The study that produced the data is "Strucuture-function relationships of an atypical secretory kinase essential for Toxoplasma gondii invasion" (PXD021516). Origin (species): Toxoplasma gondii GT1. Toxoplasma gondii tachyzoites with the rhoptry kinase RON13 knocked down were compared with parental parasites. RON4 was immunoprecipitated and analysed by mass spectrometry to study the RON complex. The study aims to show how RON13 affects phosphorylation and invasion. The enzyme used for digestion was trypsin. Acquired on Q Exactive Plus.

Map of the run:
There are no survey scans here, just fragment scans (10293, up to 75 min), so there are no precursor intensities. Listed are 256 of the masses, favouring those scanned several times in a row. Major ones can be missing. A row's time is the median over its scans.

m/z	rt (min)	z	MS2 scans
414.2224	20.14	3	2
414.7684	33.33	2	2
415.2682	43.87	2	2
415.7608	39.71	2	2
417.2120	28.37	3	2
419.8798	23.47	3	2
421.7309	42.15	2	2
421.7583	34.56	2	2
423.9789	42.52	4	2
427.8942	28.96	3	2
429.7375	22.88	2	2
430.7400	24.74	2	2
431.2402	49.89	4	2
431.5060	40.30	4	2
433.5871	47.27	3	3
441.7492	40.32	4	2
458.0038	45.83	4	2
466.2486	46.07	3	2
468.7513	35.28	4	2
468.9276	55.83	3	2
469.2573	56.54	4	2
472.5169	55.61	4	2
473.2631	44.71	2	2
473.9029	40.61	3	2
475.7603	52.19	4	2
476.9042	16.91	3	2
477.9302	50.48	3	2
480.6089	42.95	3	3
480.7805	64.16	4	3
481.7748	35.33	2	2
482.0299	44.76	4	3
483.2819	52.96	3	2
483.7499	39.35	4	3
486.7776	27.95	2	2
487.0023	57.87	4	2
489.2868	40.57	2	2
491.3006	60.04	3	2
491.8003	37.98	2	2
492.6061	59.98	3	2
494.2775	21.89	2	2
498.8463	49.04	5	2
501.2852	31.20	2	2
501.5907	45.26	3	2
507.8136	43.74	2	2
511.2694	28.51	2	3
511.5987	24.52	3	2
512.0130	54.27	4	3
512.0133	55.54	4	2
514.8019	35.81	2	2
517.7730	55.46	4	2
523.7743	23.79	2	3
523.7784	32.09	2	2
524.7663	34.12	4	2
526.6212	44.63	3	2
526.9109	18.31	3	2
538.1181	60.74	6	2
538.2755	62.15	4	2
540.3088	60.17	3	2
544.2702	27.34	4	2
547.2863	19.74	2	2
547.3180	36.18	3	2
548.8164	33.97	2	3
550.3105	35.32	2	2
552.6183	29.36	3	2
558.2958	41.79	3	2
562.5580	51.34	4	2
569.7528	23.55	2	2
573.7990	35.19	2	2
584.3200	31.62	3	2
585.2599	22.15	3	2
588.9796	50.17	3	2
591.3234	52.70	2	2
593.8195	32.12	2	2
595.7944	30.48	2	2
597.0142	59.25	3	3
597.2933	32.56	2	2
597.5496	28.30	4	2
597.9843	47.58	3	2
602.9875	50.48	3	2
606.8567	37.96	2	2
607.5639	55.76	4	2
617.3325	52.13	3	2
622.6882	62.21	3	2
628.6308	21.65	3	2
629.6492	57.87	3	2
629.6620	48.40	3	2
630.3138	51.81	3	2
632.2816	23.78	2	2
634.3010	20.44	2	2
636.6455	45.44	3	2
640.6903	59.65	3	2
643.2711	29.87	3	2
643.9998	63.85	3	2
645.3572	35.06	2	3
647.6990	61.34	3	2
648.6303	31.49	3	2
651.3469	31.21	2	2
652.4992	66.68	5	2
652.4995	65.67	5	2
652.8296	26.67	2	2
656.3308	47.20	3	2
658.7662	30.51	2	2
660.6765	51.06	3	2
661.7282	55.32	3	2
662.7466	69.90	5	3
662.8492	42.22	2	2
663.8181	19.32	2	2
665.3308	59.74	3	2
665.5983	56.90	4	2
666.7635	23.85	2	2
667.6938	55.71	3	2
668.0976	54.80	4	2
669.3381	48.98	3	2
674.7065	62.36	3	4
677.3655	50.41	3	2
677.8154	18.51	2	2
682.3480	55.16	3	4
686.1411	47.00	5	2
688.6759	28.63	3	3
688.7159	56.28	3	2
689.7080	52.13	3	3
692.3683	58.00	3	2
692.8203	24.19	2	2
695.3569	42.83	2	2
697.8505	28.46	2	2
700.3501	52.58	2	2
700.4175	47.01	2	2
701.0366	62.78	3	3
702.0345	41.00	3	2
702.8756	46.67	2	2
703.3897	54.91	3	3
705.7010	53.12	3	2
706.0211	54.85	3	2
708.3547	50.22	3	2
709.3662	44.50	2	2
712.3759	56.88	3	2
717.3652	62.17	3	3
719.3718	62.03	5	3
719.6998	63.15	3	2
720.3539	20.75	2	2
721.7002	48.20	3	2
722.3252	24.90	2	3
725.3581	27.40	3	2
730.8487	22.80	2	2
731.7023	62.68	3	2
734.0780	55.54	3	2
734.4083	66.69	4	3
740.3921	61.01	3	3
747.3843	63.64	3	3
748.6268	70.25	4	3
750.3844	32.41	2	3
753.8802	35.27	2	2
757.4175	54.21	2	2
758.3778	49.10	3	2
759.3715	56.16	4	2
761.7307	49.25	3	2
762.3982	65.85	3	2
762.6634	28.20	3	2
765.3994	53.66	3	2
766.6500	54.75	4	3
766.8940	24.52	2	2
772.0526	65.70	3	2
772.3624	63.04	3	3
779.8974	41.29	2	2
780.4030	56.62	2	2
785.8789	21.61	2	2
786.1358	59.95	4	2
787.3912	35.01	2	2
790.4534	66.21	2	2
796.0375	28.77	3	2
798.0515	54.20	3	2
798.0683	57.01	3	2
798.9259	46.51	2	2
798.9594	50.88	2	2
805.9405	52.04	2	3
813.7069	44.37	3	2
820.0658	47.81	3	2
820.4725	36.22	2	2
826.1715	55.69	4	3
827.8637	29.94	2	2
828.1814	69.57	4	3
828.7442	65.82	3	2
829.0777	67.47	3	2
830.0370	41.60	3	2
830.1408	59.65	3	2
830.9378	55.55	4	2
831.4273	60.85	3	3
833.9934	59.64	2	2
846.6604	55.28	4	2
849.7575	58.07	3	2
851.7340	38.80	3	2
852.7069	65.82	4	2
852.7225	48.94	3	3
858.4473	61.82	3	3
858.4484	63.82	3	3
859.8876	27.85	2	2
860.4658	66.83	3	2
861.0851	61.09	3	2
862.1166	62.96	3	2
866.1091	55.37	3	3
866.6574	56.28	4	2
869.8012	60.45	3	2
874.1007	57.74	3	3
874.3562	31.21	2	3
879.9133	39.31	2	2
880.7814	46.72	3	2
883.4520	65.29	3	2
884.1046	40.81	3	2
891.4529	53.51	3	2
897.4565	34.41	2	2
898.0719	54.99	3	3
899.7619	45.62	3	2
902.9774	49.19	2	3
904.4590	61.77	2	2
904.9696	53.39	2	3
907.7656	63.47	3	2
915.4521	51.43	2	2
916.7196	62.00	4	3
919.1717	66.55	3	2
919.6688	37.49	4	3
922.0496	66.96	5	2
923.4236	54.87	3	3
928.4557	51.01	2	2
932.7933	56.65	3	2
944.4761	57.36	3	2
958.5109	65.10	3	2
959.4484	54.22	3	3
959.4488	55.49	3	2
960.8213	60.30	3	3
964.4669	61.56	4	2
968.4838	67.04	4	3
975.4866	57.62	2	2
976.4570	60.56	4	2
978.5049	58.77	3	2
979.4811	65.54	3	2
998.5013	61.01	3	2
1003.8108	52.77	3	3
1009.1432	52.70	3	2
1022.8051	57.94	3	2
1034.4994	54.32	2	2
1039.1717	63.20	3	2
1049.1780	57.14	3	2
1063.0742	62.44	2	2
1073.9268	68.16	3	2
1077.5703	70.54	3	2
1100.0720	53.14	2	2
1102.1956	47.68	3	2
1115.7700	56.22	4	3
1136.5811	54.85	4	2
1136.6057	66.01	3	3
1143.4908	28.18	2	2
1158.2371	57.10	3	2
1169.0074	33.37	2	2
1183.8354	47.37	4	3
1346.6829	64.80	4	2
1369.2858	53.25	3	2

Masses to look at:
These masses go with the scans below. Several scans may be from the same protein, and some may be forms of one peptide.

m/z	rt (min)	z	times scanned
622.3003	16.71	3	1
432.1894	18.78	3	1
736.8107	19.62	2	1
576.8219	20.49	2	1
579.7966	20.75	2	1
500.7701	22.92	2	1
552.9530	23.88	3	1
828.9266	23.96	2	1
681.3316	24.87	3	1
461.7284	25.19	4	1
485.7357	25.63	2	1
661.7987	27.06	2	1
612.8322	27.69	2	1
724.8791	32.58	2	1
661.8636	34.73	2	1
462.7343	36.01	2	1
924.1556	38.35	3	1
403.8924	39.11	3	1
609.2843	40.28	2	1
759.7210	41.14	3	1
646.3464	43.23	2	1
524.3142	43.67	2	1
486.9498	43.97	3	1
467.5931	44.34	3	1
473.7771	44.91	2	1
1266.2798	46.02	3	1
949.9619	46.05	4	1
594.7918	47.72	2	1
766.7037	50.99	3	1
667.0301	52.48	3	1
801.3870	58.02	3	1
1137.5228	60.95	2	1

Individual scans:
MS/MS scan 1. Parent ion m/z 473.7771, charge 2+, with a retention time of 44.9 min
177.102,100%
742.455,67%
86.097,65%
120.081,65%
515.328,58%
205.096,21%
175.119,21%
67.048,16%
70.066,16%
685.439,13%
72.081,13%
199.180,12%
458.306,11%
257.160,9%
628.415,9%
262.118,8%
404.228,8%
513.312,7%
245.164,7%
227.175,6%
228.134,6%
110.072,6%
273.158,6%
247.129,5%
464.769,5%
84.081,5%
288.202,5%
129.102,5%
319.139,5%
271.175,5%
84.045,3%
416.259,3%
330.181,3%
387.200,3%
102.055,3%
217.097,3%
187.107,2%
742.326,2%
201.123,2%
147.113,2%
Peptide: GFGGLGGILR [firm]
Explained peaks:
175.12: y1
288.20: y2
458.31: y4
515.33: y5
628.42: y6
685.44: y7
742.46: y8
205.10: b2
262.12: b3
319.14: b4
271.18: y2-NH3
177.10: a2
464.77: prec-H2O++
199.18: int(IL-CO)
227.18: int(IL)
228.13: int(GGL)
86.10: Imm-L/I
120.08: Imm-F

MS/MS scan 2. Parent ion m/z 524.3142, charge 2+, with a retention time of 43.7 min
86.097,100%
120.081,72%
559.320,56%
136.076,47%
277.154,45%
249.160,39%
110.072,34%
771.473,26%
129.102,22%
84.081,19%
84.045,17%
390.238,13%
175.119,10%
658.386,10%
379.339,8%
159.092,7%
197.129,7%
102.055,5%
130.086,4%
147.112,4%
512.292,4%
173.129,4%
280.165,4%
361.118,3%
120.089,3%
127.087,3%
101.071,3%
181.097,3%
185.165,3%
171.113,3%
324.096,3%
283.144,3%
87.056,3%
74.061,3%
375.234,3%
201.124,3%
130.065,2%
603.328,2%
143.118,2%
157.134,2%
Peptide: LYLVPSLSR [firm]
Explained peaks:
175.12: y1
375.23: y3
559.32: y5
280.17: y5++
658.39: y6
771.47: y7
277.15: b2
390.24: b3
249.16: a2
173.13: int(SL-CO)
197.13: int(VP)
201.12: int(SL)
86.10: Imm-L/I
136.08: Imm-Y

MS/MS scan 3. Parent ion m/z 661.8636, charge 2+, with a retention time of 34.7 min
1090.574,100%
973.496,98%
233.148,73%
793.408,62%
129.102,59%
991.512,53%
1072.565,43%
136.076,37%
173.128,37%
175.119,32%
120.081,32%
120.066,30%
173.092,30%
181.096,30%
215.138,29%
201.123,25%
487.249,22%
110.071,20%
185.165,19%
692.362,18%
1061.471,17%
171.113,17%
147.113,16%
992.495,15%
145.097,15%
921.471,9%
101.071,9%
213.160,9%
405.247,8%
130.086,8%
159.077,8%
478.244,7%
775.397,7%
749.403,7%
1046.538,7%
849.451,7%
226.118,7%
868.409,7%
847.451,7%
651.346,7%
Peptide: KYIGTETPTVIT [firm]
Explained peaks:
120.07: y1
233.15: y2
405.25: b3
692.36: b6
793.41: b7
991.51: b9
1090.57: b10
215.14: y2-H2O
775.40: b7-H2O
973.50: b9-H2O
487.25: b9-H2O++
1072.57: b10-H2O
159.08: int(GT)
171.11: int(IG)
173.13: int(TV-CO)
185.17: int(VI-CO)
201.12: int(TV)
213.16: int(VI)
136.08: Imm-Y

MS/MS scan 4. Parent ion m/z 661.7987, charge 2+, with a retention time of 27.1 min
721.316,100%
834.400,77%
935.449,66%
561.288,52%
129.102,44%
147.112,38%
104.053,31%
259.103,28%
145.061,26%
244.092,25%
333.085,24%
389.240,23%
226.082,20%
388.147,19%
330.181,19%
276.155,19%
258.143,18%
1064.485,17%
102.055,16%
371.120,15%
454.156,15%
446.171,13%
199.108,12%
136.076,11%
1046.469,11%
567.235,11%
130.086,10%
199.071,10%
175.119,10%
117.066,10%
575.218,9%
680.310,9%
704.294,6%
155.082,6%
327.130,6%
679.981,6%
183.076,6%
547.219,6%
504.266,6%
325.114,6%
Peptide: SGNETLC(cam)GDIEK [firm]
Explained peaks:
147.11: y1
276.16: y2
389.24: y3
504.27: y4
561.29: y5
721.32: y6
834.40: y7
935.45: y8
1064.49: y9
145.06: b2
259.10: b3
388.15: b4
129.10: y1-H2O
130.09: y1-NH3
258.14: y2-H2O
704.29: y6-NH3
371.12: b4-NH3
117.07: a2
226.08: int(NE-H2O)
244.09: int(NE)
333.09: int(C(cam)GD)
446.17: int(LC(cam)GD)
102.06: Imm-E

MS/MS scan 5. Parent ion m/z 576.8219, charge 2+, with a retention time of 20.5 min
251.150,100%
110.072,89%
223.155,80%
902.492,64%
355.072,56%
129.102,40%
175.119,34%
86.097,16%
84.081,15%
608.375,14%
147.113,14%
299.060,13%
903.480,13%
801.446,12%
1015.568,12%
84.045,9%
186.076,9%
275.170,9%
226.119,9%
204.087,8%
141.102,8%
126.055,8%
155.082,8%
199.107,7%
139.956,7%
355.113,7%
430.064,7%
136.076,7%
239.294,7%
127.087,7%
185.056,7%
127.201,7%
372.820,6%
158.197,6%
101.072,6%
Peptide: HLTGPTTVAGAK [good]
Explained peaks:
147.11: y1
275.17: y3
801.45: y9
902.49: y10
1015.57: y11
251.15: b2
129.10: y1-H2O
223.16: a2
127.09: int(GP-CO)
155.08: int(GP)
199.11: int(PT)
84.08: Imm-K-NH3
86.10: Imm-L/I
110.07: Imm-H

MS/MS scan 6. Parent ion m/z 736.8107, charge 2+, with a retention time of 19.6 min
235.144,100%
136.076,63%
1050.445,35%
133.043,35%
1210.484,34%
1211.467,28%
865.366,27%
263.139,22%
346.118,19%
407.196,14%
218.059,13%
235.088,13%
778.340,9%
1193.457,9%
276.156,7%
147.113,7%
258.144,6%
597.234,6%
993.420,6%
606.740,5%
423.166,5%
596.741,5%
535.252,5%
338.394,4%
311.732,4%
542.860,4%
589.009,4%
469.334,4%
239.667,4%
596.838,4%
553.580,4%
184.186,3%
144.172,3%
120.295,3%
Peptide: YVC(cam)GQSNEQMEK [firm]
Explained peaks:
147.11: y1
276.16: y2
407.20: y3
535.25: y4
778.34: y6
865.37: y7
1050.45: y9
1210.48: y10
263.14: b2
423.17: b3
258.14: y2-H2O
1193.46: y10-NH3
596.74: y10-H2O++
597.23: y10-NH3++
235.14: a2
218.06: int(C(cam)G)
346.12: int(C(cam)GQ)
133.04: Imm-C(cam)
136.08: Imm-Y

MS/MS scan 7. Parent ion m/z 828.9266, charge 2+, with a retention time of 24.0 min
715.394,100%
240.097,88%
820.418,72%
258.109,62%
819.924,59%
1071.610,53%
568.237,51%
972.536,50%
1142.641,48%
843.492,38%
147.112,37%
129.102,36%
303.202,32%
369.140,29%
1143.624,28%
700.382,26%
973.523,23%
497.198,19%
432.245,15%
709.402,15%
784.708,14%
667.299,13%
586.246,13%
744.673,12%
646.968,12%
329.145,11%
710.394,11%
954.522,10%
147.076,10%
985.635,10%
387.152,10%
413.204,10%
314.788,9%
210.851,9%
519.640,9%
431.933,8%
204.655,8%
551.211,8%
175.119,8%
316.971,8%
Peptide: EQEQAVEKPSVEGVK [firm]
Explained peaks:
147.11: y1
303.20: y3
432.25: y4
715.39: y7
843.49: y8
972.54: y9
1071.61: y10
1142.64: y11
700.38: y13++
258.11: b2
387.15: b3
586.25: b5
129.10: y1-H2O
954.52: y9-H2O
240.10: b2-H2O
369.14: b3-H2O
497.20: b4-H2O
568.24: b5-H2O
667.30: b6-H2O
819.92: prec-H2O++
820.42: prec-NH3++
329.15: int(EQA)
413.20: int(PSVE)

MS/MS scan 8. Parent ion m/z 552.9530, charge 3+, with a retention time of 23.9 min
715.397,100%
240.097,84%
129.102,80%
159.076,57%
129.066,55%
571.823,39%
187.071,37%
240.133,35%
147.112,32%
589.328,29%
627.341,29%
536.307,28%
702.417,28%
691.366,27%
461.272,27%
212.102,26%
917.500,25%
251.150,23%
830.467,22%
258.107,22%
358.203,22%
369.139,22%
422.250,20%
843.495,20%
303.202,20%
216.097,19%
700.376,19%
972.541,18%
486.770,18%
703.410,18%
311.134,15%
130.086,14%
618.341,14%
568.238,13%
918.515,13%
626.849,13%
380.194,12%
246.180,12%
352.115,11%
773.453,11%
Same neutral mass as scan 7, at another charge and at about the same time. Recurring here: that scan's b2, y1, y3, y7, y8, y9 and y13++.
Peptide: EQEQAVEKPSVEGVK [firm]
Explained peaks:
147.11: y1
246.18: y2
303.20: y3
618.34: y6
715.40: y7
358.20: y7++
843.50: y8
422.25: y8++
972.54: y9
486.77: y9++
536.31: y10++
571.82: y11++
700.38: y13++
258.11: b2
129.10: y1-H2O
130.09: y1-NH3
626.85: y12-H2O++
627.34: y12-NH3++
691.37: y13-H2O++
240.10: b2-H2O
369.14: b3-H2O
568.24: b5-H2O
159.08: int(EG-CO)
187.07: int(EG)

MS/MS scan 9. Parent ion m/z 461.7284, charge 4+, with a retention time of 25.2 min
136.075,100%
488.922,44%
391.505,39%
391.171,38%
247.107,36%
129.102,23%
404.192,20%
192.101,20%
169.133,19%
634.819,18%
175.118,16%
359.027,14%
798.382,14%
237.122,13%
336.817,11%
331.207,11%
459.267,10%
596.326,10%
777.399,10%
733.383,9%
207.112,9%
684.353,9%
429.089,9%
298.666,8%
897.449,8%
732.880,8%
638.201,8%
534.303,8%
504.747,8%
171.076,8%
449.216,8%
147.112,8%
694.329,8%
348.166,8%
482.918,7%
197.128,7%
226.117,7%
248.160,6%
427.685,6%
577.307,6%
Peptide: YTDPVDKQVSDHQGVR [firm]
Explained peaks:
175.12: y1
331.21: y3
459.27: y4
596.33: y5
298.67: y5++
798.38: y7
897.45: y8
577.31: y10++
634.82: y11++
684.35: y12++
732.88: y13++
488.92: y13+++
694.33: y6-NH3
504.75: y9-NH3++
247.11: b2-H2O
237.12: a2
169.13: int(PV-CO)
197.13: int(PV)
136.08: Imm-Y
733.38: y13++ isotope

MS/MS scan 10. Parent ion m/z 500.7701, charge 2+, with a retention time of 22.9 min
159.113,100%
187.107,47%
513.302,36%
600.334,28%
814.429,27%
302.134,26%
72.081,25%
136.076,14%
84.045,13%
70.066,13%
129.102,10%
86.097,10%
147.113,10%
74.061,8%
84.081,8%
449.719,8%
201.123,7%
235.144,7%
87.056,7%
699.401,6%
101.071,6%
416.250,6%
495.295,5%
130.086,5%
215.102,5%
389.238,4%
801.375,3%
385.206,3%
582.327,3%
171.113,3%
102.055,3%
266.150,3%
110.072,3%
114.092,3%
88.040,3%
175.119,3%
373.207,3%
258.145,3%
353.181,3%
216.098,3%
Peptide: SVDVSPPATK [firm]
Explained peaks:
147.11: y1
416.25: y4
513.30: y5
600.33: y6
699.40: y7
814.43: y8
187.11: b2
302.13: b3
129.10: y1-H2O
130.09: y1-NH3
495.30: y5-H2O
582.33: y6-H2O
159.11: a2
215.10: int(VD)
266.15: int(PPA)
353.18: int(SPPA)
70.07: Imm-P
72.08: Imm-V
74.06: Imm-T
84.08: Imm-K-NH3
88.04: Imm-D

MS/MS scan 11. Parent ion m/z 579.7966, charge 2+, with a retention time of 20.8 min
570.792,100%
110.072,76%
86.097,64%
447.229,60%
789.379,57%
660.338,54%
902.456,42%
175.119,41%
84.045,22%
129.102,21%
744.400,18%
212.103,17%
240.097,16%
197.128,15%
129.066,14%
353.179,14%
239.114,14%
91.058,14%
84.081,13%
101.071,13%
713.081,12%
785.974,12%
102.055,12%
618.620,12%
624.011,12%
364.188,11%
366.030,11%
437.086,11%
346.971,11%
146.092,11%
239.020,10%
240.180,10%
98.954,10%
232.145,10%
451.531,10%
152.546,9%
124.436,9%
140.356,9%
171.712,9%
Peptide: QQIENVGSAGR [firm]
Explained peaks:
175.12: y1
447.23: y5
660.34: y7
789.38: y8
902.46: y9
239.11: b2-H2O
240.10: b2-NH3
353.18: b3-NH3
101.07: a1
570.79: prec-H2O++
129.07: int(AG)
84.05: Imm-E-H2O
86.10: Imm-L/I
102.06: Imm-E

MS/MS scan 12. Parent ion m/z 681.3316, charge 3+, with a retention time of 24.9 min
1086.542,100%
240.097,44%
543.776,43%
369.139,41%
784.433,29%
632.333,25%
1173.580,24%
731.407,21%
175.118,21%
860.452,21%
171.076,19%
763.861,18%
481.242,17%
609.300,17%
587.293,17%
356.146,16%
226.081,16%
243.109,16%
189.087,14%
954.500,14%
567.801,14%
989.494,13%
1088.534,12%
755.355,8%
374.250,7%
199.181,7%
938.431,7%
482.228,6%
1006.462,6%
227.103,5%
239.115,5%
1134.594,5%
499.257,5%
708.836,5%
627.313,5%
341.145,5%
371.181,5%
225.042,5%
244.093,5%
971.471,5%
Peptide: QQELQNQSPEEVEEAKR [firm]
Explained peaks:
175.12: y1
374.25: y3
632.33: y5
731.41: y6
860.45: y7
989.49: y8
1086.54: y9
543.78: y9++
1173.58: y10
587.29: y10++
499.26: b4
627.31: b5
971.47: y8-H2O
763.86: y13-NH3++
239.12: b2-H2O
240.10: b2-NH3
369.14: b3-NH3
481.24: b4-H2O
482.23: b4-NH3
609.30: b5-H2O
938.43: b8-H2O
227.10: int(PE)
243.11: int(QN)
356.15: int(PEE)

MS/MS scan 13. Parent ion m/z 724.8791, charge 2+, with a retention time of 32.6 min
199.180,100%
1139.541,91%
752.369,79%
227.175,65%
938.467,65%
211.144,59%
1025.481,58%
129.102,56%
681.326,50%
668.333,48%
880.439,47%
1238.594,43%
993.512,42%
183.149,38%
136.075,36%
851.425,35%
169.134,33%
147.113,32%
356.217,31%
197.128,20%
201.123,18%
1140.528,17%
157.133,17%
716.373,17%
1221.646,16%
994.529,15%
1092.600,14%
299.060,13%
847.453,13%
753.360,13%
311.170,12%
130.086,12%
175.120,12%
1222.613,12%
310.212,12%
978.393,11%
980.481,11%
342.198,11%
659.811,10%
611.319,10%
Peptide: LPVNSSVAGSQSFR [firm]
Explained peaks:
175.12: y1
681.33: y6
752.37: y7
851.43: y8
938.47: y9
1025.48: y10
1139.54: y11
1238.59: y12
668.33: y13++
211.14: b2
310.21: b3
659.81: y13-NH3++
183.15: a2
716.37: prec-NH3++
169.13: int(PV-CO)
197.13: int(PV)
311.17: int(PVN)

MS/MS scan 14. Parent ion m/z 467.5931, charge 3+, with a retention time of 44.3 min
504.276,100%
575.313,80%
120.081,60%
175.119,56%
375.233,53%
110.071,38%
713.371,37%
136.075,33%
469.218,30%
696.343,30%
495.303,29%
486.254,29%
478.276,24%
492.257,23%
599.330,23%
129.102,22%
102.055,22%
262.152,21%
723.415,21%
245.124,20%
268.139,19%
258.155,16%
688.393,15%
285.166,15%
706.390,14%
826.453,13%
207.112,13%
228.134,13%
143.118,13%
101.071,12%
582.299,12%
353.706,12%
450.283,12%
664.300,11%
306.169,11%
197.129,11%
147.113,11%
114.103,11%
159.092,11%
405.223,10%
Peptide: KGWNLNLAEISR [firm]
Explained peaks:
175.12: y1
262.15: y2
375.23: y3
504.28: y4
575.31: y5
688.39: y6
599.33: b5
713.37: b6
826.45: b7
245.12: y2-NH3
469.22: b4-NH3
582.30: b5-NH3
696.34: b6-NH3
405.22: b7-NH3++
228.13: int(NL)
102.06: Imm-E
159.09: Imm-W

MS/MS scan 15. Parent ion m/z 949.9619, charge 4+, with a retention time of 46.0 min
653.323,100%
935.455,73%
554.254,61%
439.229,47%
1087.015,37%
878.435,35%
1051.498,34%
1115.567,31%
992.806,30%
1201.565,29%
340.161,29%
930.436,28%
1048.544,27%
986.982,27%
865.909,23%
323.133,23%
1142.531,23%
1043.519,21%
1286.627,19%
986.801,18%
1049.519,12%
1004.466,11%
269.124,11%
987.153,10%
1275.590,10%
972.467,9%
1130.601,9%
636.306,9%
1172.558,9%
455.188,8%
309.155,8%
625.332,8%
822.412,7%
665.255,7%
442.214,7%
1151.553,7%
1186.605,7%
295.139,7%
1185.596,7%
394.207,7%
Peptide: VDPNGAVPAPGATTFTQAELENAC(cam)VTHIGPGGSGNYVK [good]
Explained peaks:
878.44: y9
935.46: y10
1048.54: y11
1185.60: y12
865.91: y17++
930.44: y18++
986.98: y19++
1051.50: y20++
1087.02: y21++
1201.57: y23++
992.81: y29+++
554.25: b6
653.32: b7
1142.53: y22-NH3++
625.33: a7
269.12: int(PNG)
340.16: int(PNGA)
394.21: int(PAPGA)
439.23: int(PNGAV)
1186.61: y12 isotope

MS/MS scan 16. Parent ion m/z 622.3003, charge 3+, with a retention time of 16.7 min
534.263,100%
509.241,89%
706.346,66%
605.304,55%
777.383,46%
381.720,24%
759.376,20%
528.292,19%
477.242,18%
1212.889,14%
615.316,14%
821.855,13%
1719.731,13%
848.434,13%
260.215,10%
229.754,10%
Peptide: RGNSLSSGSNGAATAGGSTGR [good]
Explained peaks:
477.24: y5
534.26: y6
605.30: y7
706.35: y8
777.38: y9
848.43: y10
528.29: b5
615.32: b6
759.38: b8
509.24: b11++

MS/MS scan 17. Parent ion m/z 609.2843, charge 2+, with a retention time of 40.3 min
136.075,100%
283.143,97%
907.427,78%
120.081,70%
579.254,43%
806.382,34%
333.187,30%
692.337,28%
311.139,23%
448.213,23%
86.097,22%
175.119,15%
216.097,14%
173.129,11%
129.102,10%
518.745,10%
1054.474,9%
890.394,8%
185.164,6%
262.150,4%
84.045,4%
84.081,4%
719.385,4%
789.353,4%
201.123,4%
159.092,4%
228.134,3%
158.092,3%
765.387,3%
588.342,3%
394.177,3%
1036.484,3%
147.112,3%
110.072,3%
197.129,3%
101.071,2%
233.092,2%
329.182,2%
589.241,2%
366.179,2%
Peptide: YFTNLMDASR [firm]
Explained peaks:
175.12: y1
262.15: y2
333.19: y3
448.21: y4
579.25: y5
692.34: y6
806.38: y7
907.43: y8
311.14: b2
158.09: y1-NH3
789.35: y7-NH3
890.39: y8-NH3
1036.48: y9-H2O
518.75: y9-H2O++
394.18: b3-H2O
283.14: a2
216.10: int(TN)
228.13: int(NL)
329.18: int(TNL)
86.10: Imm-L/I
120.08: Imm-F
136.08: Imm-Y

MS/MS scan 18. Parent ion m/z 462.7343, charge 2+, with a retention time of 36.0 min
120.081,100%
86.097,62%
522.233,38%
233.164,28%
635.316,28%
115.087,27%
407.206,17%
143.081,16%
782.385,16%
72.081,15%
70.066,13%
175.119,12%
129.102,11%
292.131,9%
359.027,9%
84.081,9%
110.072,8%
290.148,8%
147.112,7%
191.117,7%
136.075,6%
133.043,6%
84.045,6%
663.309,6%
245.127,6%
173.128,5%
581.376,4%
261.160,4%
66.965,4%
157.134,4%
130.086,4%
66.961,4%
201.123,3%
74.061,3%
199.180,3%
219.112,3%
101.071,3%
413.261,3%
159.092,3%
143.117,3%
Peptide: AAFLDTMR [firm]
Explained peaks:
175.12: y1
407.21: y3
522.23: y4
635.32: y5
782.39: y6
143.08: b2
290.15: b3
115.09: a2
191.12: int(AF-CO)
219.11: int(AF)
233.16: int(FL-CO)
261.16: int(FL)
74.06: Imm-T
86.10: Imm-L/I
120.08: Imm-F

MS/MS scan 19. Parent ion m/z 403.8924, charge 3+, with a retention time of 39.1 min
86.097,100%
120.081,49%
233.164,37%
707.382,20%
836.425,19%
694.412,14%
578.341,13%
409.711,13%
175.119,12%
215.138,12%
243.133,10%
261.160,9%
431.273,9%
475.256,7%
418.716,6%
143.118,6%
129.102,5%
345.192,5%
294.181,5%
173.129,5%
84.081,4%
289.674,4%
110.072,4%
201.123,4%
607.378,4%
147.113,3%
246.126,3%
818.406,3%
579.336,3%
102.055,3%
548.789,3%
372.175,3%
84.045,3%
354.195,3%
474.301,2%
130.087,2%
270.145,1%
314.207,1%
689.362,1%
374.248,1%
Peptide: LFIEEFGAKR [firm]
Explained peaks:
175.12: y1
431.27: y4
578.34: y5
289.67: y5++
707.38: y6
354.20: y6++
418.72: y7++
475.26: y8++
548.79: y9++
261.16: b2
836.43: b7
345.19: y6-H2O++
409.71: y7-H2O++
818.41: b7-H2O
233.16: a2
215.14: int(IE-CO)
243.13: int(IE)
372.18: int(IEE)
84.05: Imm-E-H2O
84.08: Imm-K-NH3
86.10: Imm-L/I
102.06: Imm-E
120.08: Imm-F

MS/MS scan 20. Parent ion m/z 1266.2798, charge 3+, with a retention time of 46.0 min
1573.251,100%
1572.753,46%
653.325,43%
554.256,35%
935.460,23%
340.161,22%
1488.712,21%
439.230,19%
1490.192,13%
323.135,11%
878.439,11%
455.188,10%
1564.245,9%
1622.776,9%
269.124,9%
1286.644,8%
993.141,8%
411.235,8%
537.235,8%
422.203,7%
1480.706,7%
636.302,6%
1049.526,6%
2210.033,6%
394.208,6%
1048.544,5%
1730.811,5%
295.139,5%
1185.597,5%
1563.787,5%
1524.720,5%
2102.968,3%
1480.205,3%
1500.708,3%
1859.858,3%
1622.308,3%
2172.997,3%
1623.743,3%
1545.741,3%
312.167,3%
The same neutral mass as scan 15, at another charge and at about the same time. The peaks in common include scan 15's b6, b7, y9, y10, y11 and y12.
Peptide: VDPNGAVPAPGATTFTQAELENAC(cam)VTHIGPGGSGNYVK [good]
Explained peaks:
878.44: y9
935.46: y10
1048.54: y11
1185.60: y12
1286.64: y13
1545.74: y15
1730.81: y17
1859.86: y18
2173.00: y21
1488.71: y29++
1572.75: y31++
1622.31: y32++
554.26: b6
653.33: b7
1480.21: y29-NH3++
1564.25: y31-NH3++
537.24: b6-NH3
636.30: b7-NH3
269.12: int(PNG)
340.16: int(PNGA)
394.21: int(PAPGA)
439.23: int(PNGAV)
1480.71: y29-NH3++ isotope
1573.25: y31++ isotope

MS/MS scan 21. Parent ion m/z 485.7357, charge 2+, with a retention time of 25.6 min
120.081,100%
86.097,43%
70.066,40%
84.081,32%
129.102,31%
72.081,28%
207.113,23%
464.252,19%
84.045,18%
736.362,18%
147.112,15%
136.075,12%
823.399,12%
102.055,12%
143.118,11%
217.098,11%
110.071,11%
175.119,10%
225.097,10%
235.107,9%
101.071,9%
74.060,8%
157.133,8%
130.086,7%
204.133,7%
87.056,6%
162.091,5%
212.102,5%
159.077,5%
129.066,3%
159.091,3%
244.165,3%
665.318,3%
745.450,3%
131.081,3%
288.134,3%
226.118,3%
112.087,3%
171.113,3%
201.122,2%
Peptide: FSASNPYGK [firm]
Explained peaks:
147.11: y1
204.13: y2
464.25: y4
665.32: y6
736.36: y7
823.40: y8
235.11: b2
129.10: y1-H2O
130.09: y1-NH3
217.10: b2-H2O
288.13: b3-H2O
207.11: a2
131.08: int(SA-CO)
159.08: int(SA)
212.10: int(NP)
70.07: Imm-P
84.08: Imm-K-NH3
87.06: Imm-N
120.08: Imm-F
136.08: Imm-Y

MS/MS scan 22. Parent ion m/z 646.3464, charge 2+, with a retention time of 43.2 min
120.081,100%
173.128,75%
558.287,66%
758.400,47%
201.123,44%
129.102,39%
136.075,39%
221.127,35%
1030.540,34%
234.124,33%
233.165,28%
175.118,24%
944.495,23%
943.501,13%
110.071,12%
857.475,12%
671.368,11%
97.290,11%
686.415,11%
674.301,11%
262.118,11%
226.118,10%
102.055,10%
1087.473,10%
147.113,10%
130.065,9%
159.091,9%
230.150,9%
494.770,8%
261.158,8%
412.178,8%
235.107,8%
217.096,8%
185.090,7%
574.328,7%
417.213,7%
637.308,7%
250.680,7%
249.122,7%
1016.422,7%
Peptide: SIFSVSLPQGEK [firm]
Explained peaks:
147.11: y1
558.29: y5
671.37: y6
758.40: y7
857.48: y8
944.50: y9
201.12: b2
129.10: y1-H2O
417.21: b4-H2O
173.13: a2
217.10: int(FS-H2O)
226.12: int(PQ)
233.17: int(IF-CO)
235.11: int(FS)
261.16: int(IF)
102.06: Imm-E
120.08: Imm-F

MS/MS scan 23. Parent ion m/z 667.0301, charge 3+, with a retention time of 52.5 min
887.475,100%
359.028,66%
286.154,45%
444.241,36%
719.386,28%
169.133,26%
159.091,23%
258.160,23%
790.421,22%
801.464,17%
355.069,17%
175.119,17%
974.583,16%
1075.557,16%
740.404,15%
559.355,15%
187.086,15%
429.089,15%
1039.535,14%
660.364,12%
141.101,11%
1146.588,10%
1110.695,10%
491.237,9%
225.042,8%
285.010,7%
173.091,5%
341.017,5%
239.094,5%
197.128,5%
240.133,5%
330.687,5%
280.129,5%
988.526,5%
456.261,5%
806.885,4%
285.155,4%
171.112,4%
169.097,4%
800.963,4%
Peptide: VWIGLNGLASTPAC(cam)SAIIR [firm]
Explained peaks:
175.12: y1
559.36: y5
719.39: y6
790.42: y7
887.48: y8
444.24: y8++
988.53: y9
1075.56: y10
1146.59: y11
286.15: b2
456.26: b4
740.40: b7
258.16: a2
141.10: int(PA-CO)
169.10: int(PA)
171.11: int(IG)
285.16: int(GLN)
159.09: Imm-W

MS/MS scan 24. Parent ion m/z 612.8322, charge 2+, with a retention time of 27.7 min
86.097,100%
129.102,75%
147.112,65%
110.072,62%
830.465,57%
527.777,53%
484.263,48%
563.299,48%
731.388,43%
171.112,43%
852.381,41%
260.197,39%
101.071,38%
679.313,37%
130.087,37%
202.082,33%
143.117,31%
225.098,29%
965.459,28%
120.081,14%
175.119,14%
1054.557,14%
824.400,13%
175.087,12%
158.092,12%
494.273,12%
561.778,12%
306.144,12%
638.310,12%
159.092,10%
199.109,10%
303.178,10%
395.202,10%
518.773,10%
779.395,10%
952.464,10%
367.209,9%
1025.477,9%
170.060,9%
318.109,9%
Peptide: VASHVDENLLK [firm]
Explained peaks:
147.11: y1
260.20: y2
731.39: y6
830.47: y7
484.26: y8++
1054.56: y9
527.78: y9++
563.30: y10++
171.11: b2
395.20: b4
494.27: b5
852.38: b8
965.46: b9
129.10: y1-H2O
130.09: y1-NH3
518.77: y9-H2O++
143.12: a2
367.21: a4
225.10: int(SH)
86.10: Imm-L/I
110.07: Imm-H

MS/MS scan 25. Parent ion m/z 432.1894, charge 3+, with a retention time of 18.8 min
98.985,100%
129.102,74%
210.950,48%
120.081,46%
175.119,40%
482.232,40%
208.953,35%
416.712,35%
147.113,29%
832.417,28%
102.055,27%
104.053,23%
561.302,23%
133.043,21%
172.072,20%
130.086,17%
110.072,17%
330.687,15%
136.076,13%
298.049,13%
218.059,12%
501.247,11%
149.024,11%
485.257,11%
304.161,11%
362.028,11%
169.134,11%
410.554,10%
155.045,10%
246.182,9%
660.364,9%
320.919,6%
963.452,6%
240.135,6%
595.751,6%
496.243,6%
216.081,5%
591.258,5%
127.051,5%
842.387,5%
Peptide: NGC(cam)MGDVEKER [firm]
Explained peaks:
175.12: y1
304.16: y2
561.30: y4
660.36: y5
330.69: y5++
832.42: y7
416.71: y7++
963.45: y8
482.23: y8++
172.07: b2
155.05: b2-NH3
102.06: Imm-E
104.05: Imm-M
133.04: Imm-C(cam)

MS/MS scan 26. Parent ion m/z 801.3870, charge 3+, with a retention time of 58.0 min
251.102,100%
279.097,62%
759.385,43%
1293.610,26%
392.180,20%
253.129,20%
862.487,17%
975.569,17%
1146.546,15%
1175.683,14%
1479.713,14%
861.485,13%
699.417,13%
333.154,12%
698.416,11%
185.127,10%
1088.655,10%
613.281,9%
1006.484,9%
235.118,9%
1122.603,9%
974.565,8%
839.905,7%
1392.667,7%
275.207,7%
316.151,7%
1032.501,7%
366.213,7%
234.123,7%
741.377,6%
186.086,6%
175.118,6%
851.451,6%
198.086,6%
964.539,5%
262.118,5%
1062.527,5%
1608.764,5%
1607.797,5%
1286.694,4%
Peptide: DYLANFAQSVFNC(cam)LPEEEKK [good]
Explained peaks:
275.21: y2
759.39: y6
1032.50: y8
1146.55: y9
1293.61: y10
1392.67: y11
1479.71: y12
839.91: y14++
1062.53: y18++
279.10: b2
392.18: b3
741.38: y6-H2O
251.10: a2
185.13: int(LA)
186.09: int(AN)
234.12: int(NF-CO)
262.12: int(NF)
333.15: int(ANF)
613.28: int(PEEEK)

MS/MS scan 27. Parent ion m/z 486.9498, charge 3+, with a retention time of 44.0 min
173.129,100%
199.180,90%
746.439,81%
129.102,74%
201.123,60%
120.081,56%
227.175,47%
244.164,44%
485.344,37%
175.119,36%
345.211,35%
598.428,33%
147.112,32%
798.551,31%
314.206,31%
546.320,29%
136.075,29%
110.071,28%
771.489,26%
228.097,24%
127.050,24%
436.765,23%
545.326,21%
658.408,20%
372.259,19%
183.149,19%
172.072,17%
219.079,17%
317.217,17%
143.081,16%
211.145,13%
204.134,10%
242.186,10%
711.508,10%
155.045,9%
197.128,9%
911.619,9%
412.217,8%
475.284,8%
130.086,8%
Peptide: GNGTSMISLIIKPK [firm]
Explained peaks:
147.11: y1
244.16: y2
372.26: y3
485.34: y4
598.43: y5
711.51: y6
798.55: y7
911.62: y8
172.07: b2
129.10: y1-H2O
130.09: y1-NH3
155.05: b2-NH3
314.21: int(ISL)

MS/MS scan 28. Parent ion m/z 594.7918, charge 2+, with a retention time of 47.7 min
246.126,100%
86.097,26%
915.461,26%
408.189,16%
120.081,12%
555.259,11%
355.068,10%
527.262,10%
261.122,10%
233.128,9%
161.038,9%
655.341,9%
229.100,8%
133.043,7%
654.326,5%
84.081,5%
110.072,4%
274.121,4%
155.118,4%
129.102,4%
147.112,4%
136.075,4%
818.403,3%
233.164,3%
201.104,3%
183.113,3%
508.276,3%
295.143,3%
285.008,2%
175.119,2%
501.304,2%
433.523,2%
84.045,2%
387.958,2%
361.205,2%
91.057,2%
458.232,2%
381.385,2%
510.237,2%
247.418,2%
Peptide: C(cam)IPYFFVDK [firm]
Explained peaks:
147.11: y1
361.21: y3
508.28: y4
655.34: y5
818.40: y6
915.46: y7
458.23: y7++
274.12: b2
129.10: y1-H2O
133.04: a1
246.13: a2
233.13: int(PY-CO)
261.12: int(PY)
295.14: int(FF)
408.19: int(PYF)
555.26: int(PYFF)
654.33: int(PYFFV)
84.08: Imm-K-NH3
86.10: Imm-L/I
120.08: Imm-F
136.08: Imm-Y

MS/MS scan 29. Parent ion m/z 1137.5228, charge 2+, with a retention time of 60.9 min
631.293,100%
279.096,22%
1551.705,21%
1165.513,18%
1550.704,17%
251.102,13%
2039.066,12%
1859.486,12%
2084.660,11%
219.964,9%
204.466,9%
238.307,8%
Against scan 26, the neutral mass is about 128.11 Da lighter. Recurring here: that scan's b2. Moved by the same mass: scan 26's y6 to 631.29 (y5 here), y10 to 1165.51 (y9 here).
Peptide: DYLANFAQSVFNC(cam)LPEEEK [tentative]
Explained peaks:
631.29: y5
1165.51: y9
1550.70: y13
279.10: b2
251.10: a2
1551.71: y13 isotope

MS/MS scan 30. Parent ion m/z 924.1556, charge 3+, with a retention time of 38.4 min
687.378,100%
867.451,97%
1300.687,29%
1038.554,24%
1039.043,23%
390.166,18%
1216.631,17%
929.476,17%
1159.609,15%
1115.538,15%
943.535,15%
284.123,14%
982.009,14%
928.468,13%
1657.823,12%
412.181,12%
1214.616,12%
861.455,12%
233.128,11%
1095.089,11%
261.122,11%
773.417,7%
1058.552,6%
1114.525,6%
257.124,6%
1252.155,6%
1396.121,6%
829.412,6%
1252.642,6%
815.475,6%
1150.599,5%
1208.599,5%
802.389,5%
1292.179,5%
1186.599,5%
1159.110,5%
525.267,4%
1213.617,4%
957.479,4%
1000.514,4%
Peptide: GLPADQILSRPTTAYQDQKPGTSGLR [firm]
Explained peaks:
687.38: y7
815.48: y8
943.54: y9
1058.55: y10
1186.60: y11
982.01: y18++
1038.55: y19++
1095.09: y20++
1159.11: y21++
1216.63: y22++
1252.16: y23++
1300.69: y24++
867.45: y24+++
1213.62: b23++
929.48: y17-H2O++
1150.60: y21-NH3++
1292.18: y24-NH3++
284.12: int(PAD)
412.18: int(PADQ)
525.27: int(PADQI)

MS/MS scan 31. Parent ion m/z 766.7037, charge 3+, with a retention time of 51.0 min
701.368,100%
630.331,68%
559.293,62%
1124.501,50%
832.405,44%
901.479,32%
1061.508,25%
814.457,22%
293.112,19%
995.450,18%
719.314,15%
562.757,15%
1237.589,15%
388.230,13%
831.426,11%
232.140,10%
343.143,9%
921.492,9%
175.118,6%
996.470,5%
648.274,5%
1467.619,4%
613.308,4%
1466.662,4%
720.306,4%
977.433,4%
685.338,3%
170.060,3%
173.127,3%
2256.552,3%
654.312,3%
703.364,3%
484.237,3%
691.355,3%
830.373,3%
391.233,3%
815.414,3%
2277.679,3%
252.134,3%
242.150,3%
Peptide: FFSHEAIYEIC(cam)SIAAGNGVGR [firm]
Explained peaks:
175.12: y1
232.14: y2
388.23: y4
559.29: y6
630.33: y7
701.37: y8
814.46: y9
901.48: y10
1061.51: y11
648.27: b5
719.31: b6
832.41: b7
995.45: b8
1124.50: b9
562.76: b9++
1237.59: b10
613.31: y7-NH3
293.11: int(YE)

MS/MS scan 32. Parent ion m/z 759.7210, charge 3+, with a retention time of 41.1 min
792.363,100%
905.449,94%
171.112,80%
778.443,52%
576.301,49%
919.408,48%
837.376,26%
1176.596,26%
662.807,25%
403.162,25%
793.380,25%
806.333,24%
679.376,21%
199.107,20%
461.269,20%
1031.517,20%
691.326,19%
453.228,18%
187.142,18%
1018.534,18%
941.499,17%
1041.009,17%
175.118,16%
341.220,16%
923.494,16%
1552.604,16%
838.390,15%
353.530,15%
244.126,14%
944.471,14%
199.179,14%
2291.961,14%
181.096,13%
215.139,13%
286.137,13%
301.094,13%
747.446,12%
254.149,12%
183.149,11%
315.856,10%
Peptide: TPPNGLVVYC(cam)GTIITDDGKEK [firm]
Explained peaks:
461.27: y4
576.30: y5
691.33: y6
792.36: y7
905.45: y8
453.23: y8++
1018.53: y9
1176.60: y11
199.11: b2
679.38: b7
778.44: b8
941.50: b9
1031.52: y19-NH3++
181.10: b2-H2O
923.49: b9-H2O
171.11: a2
187.14: int(TI-CO)
215.14: int(TI)

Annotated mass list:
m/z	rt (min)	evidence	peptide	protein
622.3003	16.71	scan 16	RGNSLSSGSNGAATAGGSTGR	AP2 domain transcription factor AP2VIII-7 (S7WDI4)
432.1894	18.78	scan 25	NGC(cam)MGDVEKER	PRP1
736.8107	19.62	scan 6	YVC(cam)GQSNEQMEK	6-phosphogluconate dehydrogenase, decarboxylating (A0A125YFW0)
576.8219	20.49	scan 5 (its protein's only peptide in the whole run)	HLTGPTTVAGAK	1-phosphatidylinositol 4-kinase (S7UI69) (rests on one peptide)
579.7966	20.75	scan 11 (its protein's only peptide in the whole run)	QQIENVGSAGR	Histone deacetylase HDAC5 (S7UUG9) (rests on one peptide)
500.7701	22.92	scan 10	SVDVSPPATK	PRP1
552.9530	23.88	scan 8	EQEQAVEKPSVEGVK	Ribosomal protein RPL17 (A0A125YQZ7)
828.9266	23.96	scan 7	EQEQAVEKPSVEGVK	Ribosomal protein RPL17 (A0A125YQZ7)
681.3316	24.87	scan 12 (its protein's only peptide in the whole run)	QQELQNQSPEEVEEAKR	Microneme protein MIC10 (A0A125YLT8) (rests on one peptide)
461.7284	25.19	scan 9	YTDPVDKQVSDHQGVR	PRP1
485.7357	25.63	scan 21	FSASNPYGK	ATP-dependent RNA helicase (A0A125YGG3)
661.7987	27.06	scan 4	SGNETLC(cam)GDIEK	6-phosphogluconate dehydrogenase, decarboxylating (A0A125YFW0)
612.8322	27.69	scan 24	VASHVDENLLK	PRP1
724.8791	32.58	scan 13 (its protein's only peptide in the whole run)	LPVNSSVAGSQSFR	RNA polymerase II accessory factor CDC73 (S7UH85) (rests on one peptide)
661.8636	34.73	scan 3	KYIGTETPTVIT	PRP1
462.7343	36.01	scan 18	AAFLDTMR	6-phosphogluconate dehydrogenase, decarboxylating (A0A125YFW0)
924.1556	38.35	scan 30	GLPADQILSRPTTAYQDQKPGTSGLR	PRP1
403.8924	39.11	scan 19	LFIEEFGAKR	PRP1
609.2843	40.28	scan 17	YFTNLMDASR	PRP1
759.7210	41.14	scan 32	TPPNGLVVYC(cam)GTIITDDGKEK	Eukaryotic peptide chain release factor subunit 1 (S7UUD7)
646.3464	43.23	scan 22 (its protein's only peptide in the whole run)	SIFSVSLPQGEK	Sel1 repeat-containing protein (S7UN37) (rests on one peptide)
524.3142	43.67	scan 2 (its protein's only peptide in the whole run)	LYLVPSLSR	WD domain, G-beta repeat-containing protein (S7W167) (rests on one peptide)
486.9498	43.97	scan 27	GNGTSMISLIIKPK	Eukaryotic peptide chain release factor subunit 1 (S7UUD7)
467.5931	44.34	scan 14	KGWNLNLAEISR	6-phosphogluconate dehydrogenase, decarboxylating (A0A125YFW0)
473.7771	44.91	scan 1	GFGGLGGILR	Eukaryotic peptide chain release factor subunit 1 (S7UUD7)
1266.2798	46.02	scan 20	VDPNGAVPAPGATTFTQAELENAC(cam)VTHIGPGGSGNYVK	6-phosphogluconate dehydrogenase, decarboxylating (A0A125YFW0)
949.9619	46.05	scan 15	VDPNGAVPAPGATTFTQAELENAC(cam)VTHIGPGGSGNYVK	6-phosphogluconate dehydrogenase, decarboxylating (A0A125YFW0)
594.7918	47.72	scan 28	C(cam)IPYFFVDK	PRP1
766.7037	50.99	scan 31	FFSHEAIYEIC(cam)SIAAGNGVGR	PRP1
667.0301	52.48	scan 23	VWIGLNGLASTPAC(cam)SAIIR	PRP1
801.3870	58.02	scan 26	DYLANFAQSVFNC(cam)LPEEEKK	PRP1
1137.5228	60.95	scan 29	DYLANFAQSVFNC(cam)LPEEEK (uncertain)	PRP1, if the peptide is right

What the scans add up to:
- Scans 1, 27 and 32: 3 peptides of Eukaryotic peptide chain release factor subunit 1 (TGGT1_304710, S7UUD7). These scans cover residues 412-425, 471-491 and 786-795 of its 814 residues.
- Scans 3, 9, 10, 17, 19, 23, 24, 25, 26, 28, 30 and 31: 12 peptides of phosphoglucomutase (alpha-D-glucose-1,6-bisphosphate-dependent) (PRP1, Q95WU0). These scans cover residues 25-50, 60-79, 91-130, 260-269, 351-359, 399-408, 444-454, 462-471, 529-539, 551-566 and 626-637 of its 637 residues. Scan 29 may belong here too.
- Scans 4, 6, 14, 15, 18 and 20: 5 peptides of 6-phosphogluconate dehydrogenase, decarboxylating (TGGT1_307850, A0A125YFW0). These scans cover residues 165-202, 225-236, 335-346, 370-381 and 391-398 of its 505 residues.